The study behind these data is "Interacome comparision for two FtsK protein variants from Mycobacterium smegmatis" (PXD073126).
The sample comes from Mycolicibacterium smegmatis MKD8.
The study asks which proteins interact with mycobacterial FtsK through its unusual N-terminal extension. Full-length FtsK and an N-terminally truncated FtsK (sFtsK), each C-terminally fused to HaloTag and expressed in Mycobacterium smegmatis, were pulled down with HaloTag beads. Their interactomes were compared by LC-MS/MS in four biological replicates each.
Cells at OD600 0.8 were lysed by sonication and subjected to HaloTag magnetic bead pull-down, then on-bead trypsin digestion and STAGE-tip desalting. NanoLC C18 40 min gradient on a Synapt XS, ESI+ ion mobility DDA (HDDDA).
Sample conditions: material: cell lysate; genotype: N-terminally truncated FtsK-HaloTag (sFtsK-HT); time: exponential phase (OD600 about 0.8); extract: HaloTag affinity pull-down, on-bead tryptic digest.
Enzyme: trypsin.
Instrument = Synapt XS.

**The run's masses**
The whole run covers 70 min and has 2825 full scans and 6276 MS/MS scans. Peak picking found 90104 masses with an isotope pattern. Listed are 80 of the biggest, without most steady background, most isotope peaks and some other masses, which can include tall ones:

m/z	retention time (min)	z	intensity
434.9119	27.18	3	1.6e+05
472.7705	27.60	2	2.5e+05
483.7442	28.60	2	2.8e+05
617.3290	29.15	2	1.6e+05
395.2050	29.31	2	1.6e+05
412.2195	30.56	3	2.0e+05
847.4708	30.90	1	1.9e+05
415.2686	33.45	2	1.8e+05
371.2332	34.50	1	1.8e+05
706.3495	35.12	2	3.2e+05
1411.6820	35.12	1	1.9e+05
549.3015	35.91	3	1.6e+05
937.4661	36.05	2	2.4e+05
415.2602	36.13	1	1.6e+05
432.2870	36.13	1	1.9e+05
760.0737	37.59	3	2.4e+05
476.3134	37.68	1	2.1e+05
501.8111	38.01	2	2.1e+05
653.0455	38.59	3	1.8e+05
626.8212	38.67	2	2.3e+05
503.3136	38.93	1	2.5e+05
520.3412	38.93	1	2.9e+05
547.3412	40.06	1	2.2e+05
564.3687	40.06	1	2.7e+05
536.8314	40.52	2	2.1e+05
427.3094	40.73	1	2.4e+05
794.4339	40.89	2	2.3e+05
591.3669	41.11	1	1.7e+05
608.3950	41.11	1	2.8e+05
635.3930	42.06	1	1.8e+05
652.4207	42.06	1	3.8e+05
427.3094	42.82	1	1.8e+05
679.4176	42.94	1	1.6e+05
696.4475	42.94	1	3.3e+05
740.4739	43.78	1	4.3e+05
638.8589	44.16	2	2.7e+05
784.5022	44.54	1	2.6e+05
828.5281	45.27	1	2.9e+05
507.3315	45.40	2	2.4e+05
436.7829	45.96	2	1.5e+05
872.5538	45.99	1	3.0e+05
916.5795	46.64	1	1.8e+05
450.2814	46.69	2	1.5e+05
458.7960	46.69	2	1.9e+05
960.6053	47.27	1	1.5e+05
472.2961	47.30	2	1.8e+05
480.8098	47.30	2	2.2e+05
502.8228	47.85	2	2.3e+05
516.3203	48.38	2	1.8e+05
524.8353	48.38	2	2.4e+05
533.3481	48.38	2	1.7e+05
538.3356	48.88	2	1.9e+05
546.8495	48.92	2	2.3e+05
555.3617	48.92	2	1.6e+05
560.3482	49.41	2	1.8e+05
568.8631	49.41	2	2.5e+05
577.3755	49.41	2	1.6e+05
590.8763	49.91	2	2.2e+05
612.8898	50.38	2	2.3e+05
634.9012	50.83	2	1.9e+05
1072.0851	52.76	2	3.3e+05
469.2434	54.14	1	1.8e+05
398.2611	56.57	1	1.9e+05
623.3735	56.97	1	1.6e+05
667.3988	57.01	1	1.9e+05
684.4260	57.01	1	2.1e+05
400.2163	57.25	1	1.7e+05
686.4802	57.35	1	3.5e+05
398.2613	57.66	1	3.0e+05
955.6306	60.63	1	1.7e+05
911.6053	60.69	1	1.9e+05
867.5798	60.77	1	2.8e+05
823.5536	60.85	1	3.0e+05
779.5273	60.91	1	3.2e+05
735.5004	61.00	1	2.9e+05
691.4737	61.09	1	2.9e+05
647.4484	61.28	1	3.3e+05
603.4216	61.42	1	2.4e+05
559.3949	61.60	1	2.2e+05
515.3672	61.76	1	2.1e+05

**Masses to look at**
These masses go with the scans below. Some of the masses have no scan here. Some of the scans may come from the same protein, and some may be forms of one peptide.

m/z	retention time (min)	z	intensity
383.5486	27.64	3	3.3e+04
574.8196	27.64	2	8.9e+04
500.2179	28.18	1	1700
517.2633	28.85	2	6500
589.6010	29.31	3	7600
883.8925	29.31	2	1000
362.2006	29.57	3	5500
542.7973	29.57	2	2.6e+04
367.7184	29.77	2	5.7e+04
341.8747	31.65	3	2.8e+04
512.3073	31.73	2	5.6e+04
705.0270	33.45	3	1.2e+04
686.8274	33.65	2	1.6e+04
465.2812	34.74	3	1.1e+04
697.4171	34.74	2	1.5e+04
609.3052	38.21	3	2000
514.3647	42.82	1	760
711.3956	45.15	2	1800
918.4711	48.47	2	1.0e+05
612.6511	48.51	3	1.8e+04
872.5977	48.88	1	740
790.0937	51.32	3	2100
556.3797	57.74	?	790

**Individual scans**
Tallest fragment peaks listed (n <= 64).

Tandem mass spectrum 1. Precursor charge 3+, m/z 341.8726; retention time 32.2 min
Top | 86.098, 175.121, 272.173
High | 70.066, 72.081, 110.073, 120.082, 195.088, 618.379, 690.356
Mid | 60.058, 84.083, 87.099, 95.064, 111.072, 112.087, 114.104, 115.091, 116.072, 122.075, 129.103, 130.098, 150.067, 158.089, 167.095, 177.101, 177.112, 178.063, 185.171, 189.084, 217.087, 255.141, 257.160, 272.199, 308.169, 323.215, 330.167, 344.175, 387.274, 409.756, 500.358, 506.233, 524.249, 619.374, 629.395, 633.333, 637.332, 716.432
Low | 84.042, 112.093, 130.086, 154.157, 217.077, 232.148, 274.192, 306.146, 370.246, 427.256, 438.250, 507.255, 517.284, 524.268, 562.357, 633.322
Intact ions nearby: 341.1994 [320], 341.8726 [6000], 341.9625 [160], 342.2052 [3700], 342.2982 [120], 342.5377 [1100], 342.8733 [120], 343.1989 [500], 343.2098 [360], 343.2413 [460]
Plausible peptides:
1. LGHSEIIVR	99%
Fragment ions: Imm-V = 72.081, Imm-L/I = 86.098, Imm-H = 110.073, Imm-R-NH3 = 112.087, y1-NH3 = 158.089, y1 = 175.121, y2-NH3 = 257.160, y2 = 274.192, b3 = 308.169, int. SEI = 330.167, y3-NH3 = 370.246, y3 = 387.274, y7^2 = 427.256, y4 = 500.358, b5-H2O = 506.233, b5 = 524.249, y5 = 629.395, b6 = 637.332, y6 = 716.432

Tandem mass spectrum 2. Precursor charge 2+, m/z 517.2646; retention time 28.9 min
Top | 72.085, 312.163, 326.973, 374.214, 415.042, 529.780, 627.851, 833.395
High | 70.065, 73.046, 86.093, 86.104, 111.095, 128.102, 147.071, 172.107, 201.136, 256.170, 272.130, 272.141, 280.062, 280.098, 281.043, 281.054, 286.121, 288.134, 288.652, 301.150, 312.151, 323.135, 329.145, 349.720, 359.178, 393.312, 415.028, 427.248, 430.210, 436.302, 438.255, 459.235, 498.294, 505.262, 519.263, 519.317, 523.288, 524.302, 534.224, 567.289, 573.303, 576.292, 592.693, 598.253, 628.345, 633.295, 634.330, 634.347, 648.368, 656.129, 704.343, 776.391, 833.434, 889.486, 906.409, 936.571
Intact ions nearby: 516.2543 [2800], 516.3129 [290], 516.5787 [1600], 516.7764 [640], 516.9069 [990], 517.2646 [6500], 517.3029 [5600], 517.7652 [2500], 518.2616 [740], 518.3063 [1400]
Plausible peptides:
1. VTEAGAMAAGR	99%
Fragment ions: y6^2 = 288.652, b3-H2O = 312.151, y4 = 374.214, y5 = 505.262, y6 = 576.292, y8 = 704.343, y9 = 833.395

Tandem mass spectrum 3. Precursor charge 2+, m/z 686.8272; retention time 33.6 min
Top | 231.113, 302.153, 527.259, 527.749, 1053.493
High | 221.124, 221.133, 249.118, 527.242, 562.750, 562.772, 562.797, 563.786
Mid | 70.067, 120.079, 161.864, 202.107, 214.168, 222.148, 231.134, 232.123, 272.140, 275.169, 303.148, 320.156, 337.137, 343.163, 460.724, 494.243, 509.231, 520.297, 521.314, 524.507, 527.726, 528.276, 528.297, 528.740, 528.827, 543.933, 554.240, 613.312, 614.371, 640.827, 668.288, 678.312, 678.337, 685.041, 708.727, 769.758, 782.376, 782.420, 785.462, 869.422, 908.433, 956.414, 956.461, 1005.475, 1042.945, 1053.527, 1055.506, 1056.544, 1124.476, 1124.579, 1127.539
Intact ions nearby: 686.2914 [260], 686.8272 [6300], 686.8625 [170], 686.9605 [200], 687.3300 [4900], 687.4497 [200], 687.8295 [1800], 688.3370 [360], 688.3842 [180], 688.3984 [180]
Plausible peptides:
1. FTAPSSFDGSTQK	90%
Fragment ions: Imm-P = 70.067, Imm-F = 120.079, a2 = 221.124, b2-H2O = 231.113, b2 = 249.118, y2 = 275.169, b3-H2O = 302.153, b3 = 320.156, y10^2 = 527.242, y11-NH3^2 = 554.240, y11^2 = 562.772, precursor-NH3^2 = 678.312, y7 = 782.376, y9 = 956.414, y10 = 1053.493

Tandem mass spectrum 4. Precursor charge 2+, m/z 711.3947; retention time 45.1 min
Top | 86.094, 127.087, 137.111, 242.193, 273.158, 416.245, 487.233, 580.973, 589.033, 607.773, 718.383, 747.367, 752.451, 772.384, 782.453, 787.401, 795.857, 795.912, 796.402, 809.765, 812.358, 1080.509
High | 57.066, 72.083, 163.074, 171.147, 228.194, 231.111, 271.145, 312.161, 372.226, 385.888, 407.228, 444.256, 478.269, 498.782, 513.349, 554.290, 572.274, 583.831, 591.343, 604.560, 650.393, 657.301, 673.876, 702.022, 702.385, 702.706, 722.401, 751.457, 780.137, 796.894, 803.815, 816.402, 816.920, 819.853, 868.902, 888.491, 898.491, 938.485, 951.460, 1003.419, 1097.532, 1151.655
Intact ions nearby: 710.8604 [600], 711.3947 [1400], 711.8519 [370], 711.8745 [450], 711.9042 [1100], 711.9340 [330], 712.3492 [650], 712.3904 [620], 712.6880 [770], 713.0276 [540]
Plausible peptides:
1. [Gln->pyro-Glu]-QFLAEVTHPGIVK	90%
Fragment ions: Imm-V = 72.083, Imm-L/I = 86.094, a2 = 231.111, y5 = 513.349, b5 = 572.274, y6 = 650.393, precursor-H2O^2 = 702.385, y7 = 751.457, b7 = 772.384

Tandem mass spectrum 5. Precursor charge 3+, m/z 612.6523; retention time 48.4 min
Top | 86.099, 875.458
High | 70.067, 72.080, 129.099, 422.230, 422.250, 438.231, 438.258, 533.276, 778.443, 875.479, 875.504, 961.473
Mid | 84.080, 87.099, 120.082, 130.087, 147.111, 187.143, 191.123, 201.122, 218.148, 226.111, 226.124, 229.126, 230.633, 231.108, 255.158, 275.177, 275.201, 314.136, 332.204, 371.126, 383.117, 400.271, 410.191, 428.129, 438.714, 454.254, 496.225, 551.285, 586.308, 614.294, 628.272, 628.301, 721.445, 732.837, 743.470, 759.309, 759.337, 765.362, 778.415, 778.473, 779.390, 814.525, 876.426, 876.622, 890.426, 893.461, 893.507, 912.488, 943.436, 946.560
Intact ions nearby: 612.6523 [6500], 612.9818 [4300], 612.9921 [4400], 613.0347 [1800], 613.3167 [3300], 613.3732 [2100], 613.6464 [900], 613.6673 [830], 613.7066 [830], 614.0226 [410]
Plausible peptides:
1. GGDDTLFALAPGAVEFGAK	90%
Fragment ions: Imm-P = 70.067, Imm-V = 72.080, Imm-K-NH3 = 84.080, Imm-L/I = 86.099, Imm-F = 120.082, y1-NH3 = 130.087, y1 = 147.111, y2-NH3 = 201.122, y2 = 218.148, y3 = 275.177, y9^2 = 438.231, y5-H2O = 533.276, y5 = 551.285, b8-H2O = 759.337, y8 = 778.415, y9 = 875.458, b9 = 890.426, b10-H2O = 943.436, b10 = 961.473

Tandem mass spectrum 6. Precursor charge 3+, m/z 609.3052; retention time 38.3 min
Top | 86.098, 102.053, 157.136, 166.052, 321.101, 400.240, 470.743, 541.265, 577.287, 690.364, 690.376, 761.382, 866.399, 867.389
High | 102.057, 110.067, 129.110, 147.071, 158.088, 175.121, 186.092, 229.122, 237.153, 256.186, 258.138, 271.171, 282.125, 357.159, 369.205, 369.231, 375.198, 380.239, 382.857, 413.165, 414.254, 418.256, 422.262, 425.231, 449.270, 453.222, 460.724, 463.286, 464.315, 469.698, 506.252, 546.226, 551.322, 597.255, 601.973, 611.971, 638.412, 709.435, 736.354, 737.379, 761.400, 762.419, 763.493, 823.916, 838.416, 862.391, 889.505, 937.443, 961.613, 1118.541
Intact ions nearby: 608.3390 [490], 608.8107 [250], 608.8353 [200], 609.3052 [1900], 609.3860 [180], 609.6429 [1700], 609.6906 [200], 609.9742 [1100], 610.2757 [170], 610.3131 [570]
Plausible peptides:
1. GLVHSGDAEAQAIAMAER	90%
Fragment ions: Imm-L/I = 86.098, y1 = 175.121, y3 = 375.198, y5 = 577.287, y6 = 690.364, y7 = 761.400, b9 = 866.399, b10 = 937.443, b12-H2O = 1118.541

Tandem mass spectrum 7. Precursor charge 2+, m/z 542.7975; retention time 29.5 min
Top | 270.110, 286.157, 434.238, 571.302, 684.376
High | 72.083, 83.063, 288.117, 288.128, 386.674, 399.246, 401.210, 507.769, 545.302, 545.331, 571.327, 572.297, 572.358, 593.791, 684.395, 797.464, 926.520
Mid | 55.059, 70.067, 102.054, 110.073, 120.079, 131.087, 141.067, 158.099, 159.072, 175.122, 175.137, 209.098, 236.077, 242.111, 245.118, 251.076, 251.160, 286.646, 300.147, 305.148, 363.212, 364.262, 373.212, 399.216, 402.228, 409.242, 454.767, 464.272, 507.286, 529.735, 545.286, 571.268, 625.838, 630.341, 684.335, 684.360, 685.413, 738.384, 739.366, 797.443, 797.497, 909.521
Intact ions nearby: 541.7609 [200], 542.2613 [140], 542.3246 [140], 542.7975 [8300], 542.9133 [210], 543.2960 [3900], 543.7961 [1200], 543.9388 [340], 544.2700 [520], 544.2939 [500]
Plausible peptides:
1. ASELLHATSR	99%
Fragment ions: Imm-H = 110.073, b2-H2O = 141.067, y1 = 175.122, b3-H2O = 270.110, y5^2 = 286.157, b3 = 288.117, a4 = 373.212, y7^2 = 399.246, b4 = 401.210, y4 = 434.238, y9^2 = 507.286, y5 = 571.302, y6 = 684.376, y7 = 797.464, y8 = 926.520

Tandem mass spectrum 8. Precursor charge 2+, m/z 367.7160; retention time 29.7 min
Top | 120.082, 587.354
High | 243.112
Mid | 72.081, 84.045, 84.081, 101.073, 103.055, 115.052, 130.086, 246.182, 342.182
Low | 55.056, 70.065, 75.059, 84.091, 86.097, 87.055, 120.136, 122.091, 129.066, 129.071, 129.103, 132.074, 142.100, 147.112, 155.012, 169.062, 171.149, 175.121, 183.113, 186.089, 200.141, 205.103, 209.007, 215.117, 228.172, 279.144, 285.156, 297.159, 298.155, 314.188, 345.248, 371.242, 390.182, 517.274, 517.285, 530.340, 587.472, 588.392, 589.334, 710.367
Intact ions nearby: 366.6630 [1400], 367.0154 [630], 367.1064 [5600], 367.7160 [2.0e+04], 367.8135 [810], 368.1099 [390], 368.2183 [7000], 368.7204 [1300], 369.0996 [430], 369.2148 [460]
Plausible peptides:
1. FGGQVVK	75%
2. other	25%
Fragment ions: Imm-V = 72.081, Imm-Q-NH3 = 84.045, Imm-K-NH3 = 84.081, int. GG-CO = 87.055, Imm-Q = 101.073, int. GG = 115.052, Imm-F = 120.082, y1-H2O = 129.103, y1-NH3 = 130.086, y1 = 147.112, int. GQ = 186.089, y2-H2O = 228.172, int. GGQ = 243.112, y2 = 246.182, int. GQV = 285.156, y3 = 345.248, b4 = 390.182, y5 = 530.340, y6 = 587.354

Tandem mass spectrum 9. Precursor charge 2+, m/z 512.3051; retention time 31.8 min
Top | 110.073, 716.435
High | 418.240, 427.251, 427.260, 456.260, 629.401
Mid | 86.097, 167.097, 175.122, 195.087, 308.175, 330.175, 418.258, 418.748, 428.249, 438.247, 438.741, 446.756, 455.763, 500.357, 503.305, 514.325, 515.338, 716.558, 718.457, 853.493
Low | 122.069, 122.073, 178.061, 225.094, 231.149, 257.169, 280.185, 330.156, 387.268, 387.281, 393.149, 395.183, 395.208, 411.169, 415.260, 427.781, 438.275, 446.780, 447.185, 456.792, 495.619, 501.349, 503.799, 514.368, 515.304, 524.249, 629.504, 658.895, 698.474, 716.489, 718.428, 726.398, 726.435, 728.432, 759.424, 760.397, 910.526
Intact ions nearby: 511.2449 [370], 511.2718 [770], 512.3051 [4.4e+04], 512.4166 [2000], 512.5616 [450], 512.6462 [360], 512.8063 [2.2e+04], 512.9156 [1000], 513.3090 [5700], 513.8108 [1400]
Same neutral mass as scan 1, at another charge and at about the same time. The peaks in common include that scan's b3, b5, y1, y3, y4, y5, y6 and y7^2.
Plausible peptides:
1. LGHSEIIVR	99%
Fragment ions: Imm-L/I = 86.097, Imm-H = 110.073, y1 = 175.122, b3 = 308.175, y3 = 387.268, b4 = 395.208, int. GHSE = 411.169, y7-H2O^2 = 418.240, y7^2 = 427.251, y8-H2O^2 = 446.756, y8^2 = 455.763, y4 = 500.357, precursor-H2O^2 = 503.305, precursor-NH3^2 = 503.799, b5 = 524.249, y5 = 629.401, y6 = 716.435, y7 = 853.493, y8 = 910.526

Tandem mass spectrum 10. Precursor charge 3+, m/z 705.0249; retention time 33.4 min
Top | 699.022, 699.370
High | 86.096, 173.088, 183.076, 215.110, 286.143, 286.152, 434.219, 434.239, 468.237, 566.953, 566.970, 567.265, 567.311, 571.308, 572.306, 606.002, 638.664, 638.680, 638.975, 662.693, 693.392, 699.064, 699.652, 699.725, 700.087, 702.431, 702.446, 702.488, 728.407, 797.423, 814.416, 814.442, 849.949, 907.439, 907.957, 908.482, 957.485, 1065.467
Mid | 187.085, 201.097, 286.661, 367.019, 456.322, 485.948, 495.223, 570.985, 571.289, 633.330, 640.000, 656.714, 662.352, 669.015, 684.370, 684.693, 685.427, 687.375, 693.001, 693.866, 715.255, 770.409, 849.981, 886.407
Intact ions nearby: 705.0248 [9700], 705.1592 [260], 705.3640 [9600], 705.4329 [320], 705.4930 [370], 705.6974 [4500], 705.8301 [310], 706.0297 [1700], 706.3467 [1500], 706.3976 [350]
Against scan 7, this peptide measures about 1028.47 Da heavier. Shared peaks include scan 7's y4, y5, y5^2 and y6.
Plausible peptides:
1. EAVDAGDKDKASELLHATSR	90%
Fragment ions: Imm-L/I = 86.096, b2-H2O = 183.076, y5^2 = 286.152, y4 = 434.239, y5 = 571.289, y6 = 684.370, precursor-H2O^3 = 699.022, y13^2 = 728.407, y15^2 = 814.416, y16^2 = 849.949, y17^2 = 907.439, y8-H2O = 908.482

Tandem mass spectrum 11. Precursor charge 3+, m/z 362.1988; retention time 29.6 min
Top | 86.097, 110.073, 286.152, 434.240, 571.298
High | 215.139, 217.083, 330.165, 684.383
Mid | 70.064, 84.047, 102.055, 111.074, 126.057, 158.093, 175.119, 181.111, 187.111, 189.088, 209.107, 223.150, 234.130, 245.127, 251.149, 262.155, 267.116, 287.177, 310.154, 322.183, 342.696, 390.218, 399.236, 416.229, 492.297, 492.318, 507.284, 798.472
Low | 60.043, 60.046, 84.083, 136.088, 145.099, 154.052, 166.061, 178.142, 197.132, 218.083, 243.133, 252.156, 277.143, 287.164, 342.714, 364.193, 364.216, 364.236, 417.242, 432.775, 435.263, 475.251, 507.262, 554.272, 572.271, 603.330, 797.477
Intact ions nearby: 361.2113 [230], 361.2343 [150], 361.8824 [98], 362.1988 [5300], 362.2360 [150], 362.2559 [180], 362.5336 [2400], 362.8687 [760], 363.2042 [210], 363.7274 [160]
Same neutral mass as scan 7, in a different charge state and at about the same time. The peaks in common include scan 7's y1, y4, y5, y5^2, y6, y7, y7^2 and y9^2.
Plausible peptides:
1. ASELLHATSR	99%
Fragment ions: Imm-L/I = 86.097, Imm-E = 102.055, Imm-H = 110.073, y1-NH3 = 158.093, y1 = 175.119, int. TS = 189.088, y4-NH3^2 = 209.107, int. EL-CO = 215.139, int. SE = 217.083, int. EL = 243.133, y2-NH3 = 245.127, y2 = 262.155, y5-H2O^2 = 277.143, y5^2 = 286.152, int. HAT = 310.154, y6^2 = 342.696, int. LLH = 364.236, y7^2 = 399.236, y4-H2O = 416.229, y4 = 434.240, y9^2 = 507.284, y5-NH3 = 554.272, y5 = 571.298, y6 = 684.383, y7 = 797.477

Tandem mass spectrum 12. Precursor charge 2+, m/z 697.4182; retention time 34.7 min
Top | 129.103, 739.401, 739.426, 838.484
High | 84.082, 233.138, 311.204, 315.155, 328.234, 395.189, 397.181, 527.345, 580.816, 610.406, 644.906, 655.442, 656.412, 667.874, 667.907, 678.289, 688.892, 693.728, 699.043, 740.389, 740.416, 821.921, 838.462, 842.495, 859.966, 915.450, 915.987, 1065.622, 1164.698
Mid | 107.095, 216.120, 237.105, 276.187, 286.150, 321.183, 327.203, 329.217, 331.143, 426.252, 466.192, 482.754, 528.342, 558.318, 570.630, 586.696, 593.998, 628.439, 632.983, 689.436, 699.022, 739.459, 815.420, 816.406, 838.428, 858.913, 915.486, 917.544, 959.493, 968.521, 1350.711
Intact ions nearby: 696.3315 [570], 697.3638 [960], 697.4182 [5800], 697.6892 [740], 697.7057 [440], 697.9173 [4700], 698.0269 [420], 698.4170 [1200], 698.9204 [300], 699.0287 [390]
Plausible peptides:
1. KTVNIVPVARPEA	90%
Fragment ions: Imm-K-NH3 = 84.082, b3-H2O = 311.204, b3 = 329.217, precursor-NH3^2 = 688.892, y7 = 739.401, y8 = 838.484, y10 = 1065.622

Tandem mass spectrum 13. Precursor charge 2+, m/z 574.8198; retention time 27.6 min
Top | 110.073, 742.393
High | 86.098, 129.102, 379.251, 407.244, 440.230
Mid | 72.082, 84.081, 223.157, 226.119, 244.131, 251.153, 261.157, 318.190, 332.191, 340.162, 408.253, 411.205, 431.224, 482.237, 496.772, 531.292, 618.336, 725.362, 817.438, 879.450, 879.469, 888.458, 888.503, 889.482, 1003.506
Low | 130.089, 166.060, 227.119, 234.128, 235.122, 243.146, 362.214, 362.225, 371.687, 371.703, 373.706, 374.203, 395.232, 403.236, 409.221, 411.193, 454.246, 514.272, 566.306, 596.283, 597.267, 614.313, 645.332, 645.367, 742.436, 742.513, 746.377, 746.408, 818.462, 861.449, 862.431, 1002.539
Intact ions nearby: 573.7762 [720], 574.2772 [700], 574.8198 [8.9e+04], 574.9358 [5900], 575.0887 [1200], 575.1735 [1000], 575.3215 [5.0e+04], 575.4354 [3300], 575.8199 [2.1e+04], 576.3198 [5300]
Plausible peptides:
1. GVIHPNQAANK	99%
Fragment ions: Imm-V = 72.082, Imm-K-NH3 = 84.081, Imm-L/I = 86.098, Imm-H = 110.073, a2 = 129.102, y1-NH3 = 130.089, int. IH-CO = 223.157, int. HP = 235.122, y2-H2O = 243.146, y2-NH3 = 244.131, int. IH = 251.153, y2 = 261.157, y3 = 332.191, int. PNQ = 340.162, y7^2 = 371.703, b7^2 = 373.706, a4 = 379.251, y4 = 403.236, b4 = 407.244, b8^2 = 409.221, int. PNQA = 411.205, y8^2 = 440.230, int. PNQAA = 482.237, y9^2 = 496.772, y5-NH3 = 514.272, y5 = 531.292, precursor-NH3^2 = 566.306, int. PNQAAN = 596.283, b6 = 618.336, y6 = 645.332, y7-NH3 = 725.362, y7 = 742.393, b7 = 746.408, b8 = 817.438, y8-NH3 = 862.431, y8 = 879.450, b9 = 888.458, b10 = 1002.539

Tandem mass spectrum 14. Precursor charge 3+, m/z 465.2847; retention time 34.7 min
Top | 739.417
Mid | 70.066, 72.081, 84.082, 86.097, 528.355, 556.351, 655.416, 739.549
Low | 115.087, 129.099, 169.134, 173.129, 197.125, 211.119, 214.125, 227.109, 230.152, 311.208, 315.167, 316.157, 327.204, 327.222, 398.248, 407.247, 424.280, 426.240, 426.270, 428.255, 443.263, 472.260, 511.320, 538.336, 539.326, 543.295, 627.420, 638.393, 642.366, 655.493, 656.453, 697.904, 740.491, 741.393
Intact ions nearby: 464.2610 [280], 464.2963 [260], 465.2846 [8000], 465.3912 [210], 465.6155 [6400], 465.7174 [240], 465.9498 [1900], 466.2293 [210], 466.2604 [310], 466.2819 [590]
Plausible peptides:
1. KTVNIVPVARPEA	99%
Fragment ions: Imm-P = 70.066, Imm-V = 72.081, Imm-K-NH3 = 84.082, Imm-L/I = 86.097, b2 = 230.152, b3-H2O = 311.208, int. TVN = 315.167, y3 = 316.157, int. VNI = 327.204, b4-NH3 = 426.240, b8^2 = 426.270, int. TVNI = 428.255, b4 = 443.263, y4 = 472.260, a5 = 528.355, b5-H2O = 538.336, b5-NH3 = 539.326, y5 = 543.295, b5 = 556.351, b6-NH3 = 638.393, y6 = 642.366, b6 = 655.416, y7 = 739.417

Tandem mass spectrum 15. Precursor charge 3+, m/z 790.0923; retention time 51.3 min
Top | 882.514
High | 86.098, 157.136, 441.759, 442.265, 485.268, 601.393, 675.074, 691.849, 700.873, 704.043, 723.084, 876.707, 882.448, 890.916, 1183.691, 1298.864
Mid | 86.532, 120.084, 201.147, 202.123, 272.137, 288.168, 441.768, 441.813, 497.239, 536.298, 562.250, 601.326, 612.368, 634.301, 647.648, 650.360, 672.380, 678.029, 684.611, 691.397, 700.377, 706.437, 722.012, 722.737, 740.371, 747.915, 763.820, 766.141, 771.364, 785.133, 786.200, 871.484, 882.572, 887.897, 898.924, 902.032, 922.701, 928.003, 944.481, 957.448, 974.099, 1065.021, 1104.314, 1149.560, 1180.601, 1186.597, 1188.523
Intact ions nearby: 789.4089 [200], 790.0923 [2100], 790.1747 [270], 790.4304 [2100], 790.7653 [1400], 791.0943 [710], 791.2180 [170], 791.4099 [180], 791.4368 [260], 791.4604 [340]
Plausible peptides:
1. IAAGPDVADFIDITSPIAANIQR	60%
2. other	40%
Fragment ions: Imm-L/I = 86.098, a2 = 157.136, y8^2 = 441.759, y9^2 = 485.268, y6 = 672.380, y8 = 882.514, y11 = 1183.691

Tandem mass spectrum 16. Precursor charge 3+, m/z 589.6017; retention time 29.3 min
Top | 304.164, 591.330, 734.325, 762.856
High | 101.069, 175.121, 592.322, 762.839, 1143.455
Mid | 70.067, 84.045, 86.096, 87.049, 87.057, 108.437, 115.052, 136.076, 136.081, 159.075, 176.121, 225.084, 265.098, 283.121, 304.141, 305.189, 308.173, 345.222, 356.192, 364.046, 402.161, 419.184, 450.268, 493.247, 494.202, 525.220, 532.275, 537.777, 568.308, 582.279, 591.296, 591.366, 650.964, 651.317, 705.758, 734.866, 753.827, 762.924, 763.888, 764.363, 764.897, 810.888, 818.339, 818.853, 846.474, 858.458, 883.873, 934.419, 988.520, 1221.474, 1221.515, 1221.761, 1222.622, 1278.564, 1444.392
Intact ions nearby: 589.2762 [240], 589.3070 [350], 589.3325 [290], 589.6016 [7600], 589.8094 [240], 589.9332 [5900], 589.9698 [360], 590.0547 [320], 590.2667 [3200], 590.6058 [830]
Plausible peptides:
1. GGQGPARPGDEYYDER	90%
Fragment ions: Imm-P = 70.067, Imm-E-H2O = 84.045, a2 = 87.057, Imm-Q = 101.069, b2 = 115.052, Imm-Y = 136.076, y1 = 175.121, y4-NH3^2 = 283.121, y2 = 304.164, y3-NH3 = 402.161, y3 = 419.184, y12^2 = 734.325, y13-H2O^2 = 753.827, y13^2 = 762.839, y14-NH3^2 = 818.339, y9 = 1143.455

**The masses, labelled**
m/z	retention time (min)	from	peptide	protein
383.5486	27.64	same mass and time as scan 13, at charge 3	GVIHPNQAANK	rpsT
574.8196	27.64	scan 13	GVIHPNQAANK	rpsT
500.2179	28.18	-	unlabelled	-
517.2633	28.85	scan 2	VTEAGAMAAGR	glpX
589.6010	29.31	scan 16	GGQGPARPGDEYYDER	FHA domain protein (A0QNG7)
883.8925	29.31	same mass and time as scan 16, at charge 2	GGQGPARPGDEYYDER	FHA domain protein (A0QNG7)
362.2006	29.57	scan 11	ASELLHATSR	rpsT
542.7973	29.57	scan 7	ASELLHATSR	rpsT
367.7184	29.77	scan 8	FGGQVVK (uncertain)	rpmA, if the peptide is right
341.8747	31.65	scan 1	LGHSEIIVR	FHA domain protein (A0QNG7)
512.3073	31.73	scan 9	LGHSEIIVR	FHA domain protein (A0QNG7)
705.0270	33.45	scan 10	EAVDAGDKDKASELLHATSR	rpsT
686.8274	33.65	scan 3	FTAPSSFDGSTQK	DUF4878 domain-containing protein (A0A2U9PJ98)
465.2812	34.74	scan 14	KTVNIVPVARPEA	rpmA
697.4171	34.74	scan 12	KTVNIVPVARPEA	rpmA
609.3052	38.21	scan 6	GLVHSGDAEAQAIAMAER	pknG
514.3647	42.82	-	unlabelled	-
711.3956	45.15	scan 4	[Gln->pyro-Glu]-QFLAEVTHPGIVK	pknG
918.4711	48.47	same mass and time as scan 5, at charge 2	GGDDTLFALAPGAVEFGAK	rpmA
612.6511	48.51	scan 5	GGDDTLFALAPGAVEFGAK	rpmA
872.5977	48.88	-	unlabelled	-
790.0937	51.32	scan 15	IAAGPDVADFIDITSPIAANIQR (uncertain)	glpX, if the peptide is right
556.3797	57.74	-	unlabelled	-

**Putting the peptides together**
- Scans 1, 9 and 16: 2 peptides of FHA domain protein (MSMEG_0035, A0QNG7). These scans cover residues 162-177 and 477-485 of its 487 residues.
- Scans 4 and 6: 2 peptides of Serine/threonine-protein kinase PknG (pknG, A0QQK3). These scans cover residues 192-222 of its 760 residues.
- Scans 5, 12 and 14: 2 peptides of Large ribosomal subunit protein bL27 (rpmA, A0R150). These scans cover residues 54-72 and 76-88 of its 88 residues. Scan 8 may belong here too.
- Scans 7, 10, 11 and 13: 3 peptides of Small ribosomal subunit protein bS20 (rpsT, A0R102). These scans cover residues 37-56 and 65-75 of its 86 residues.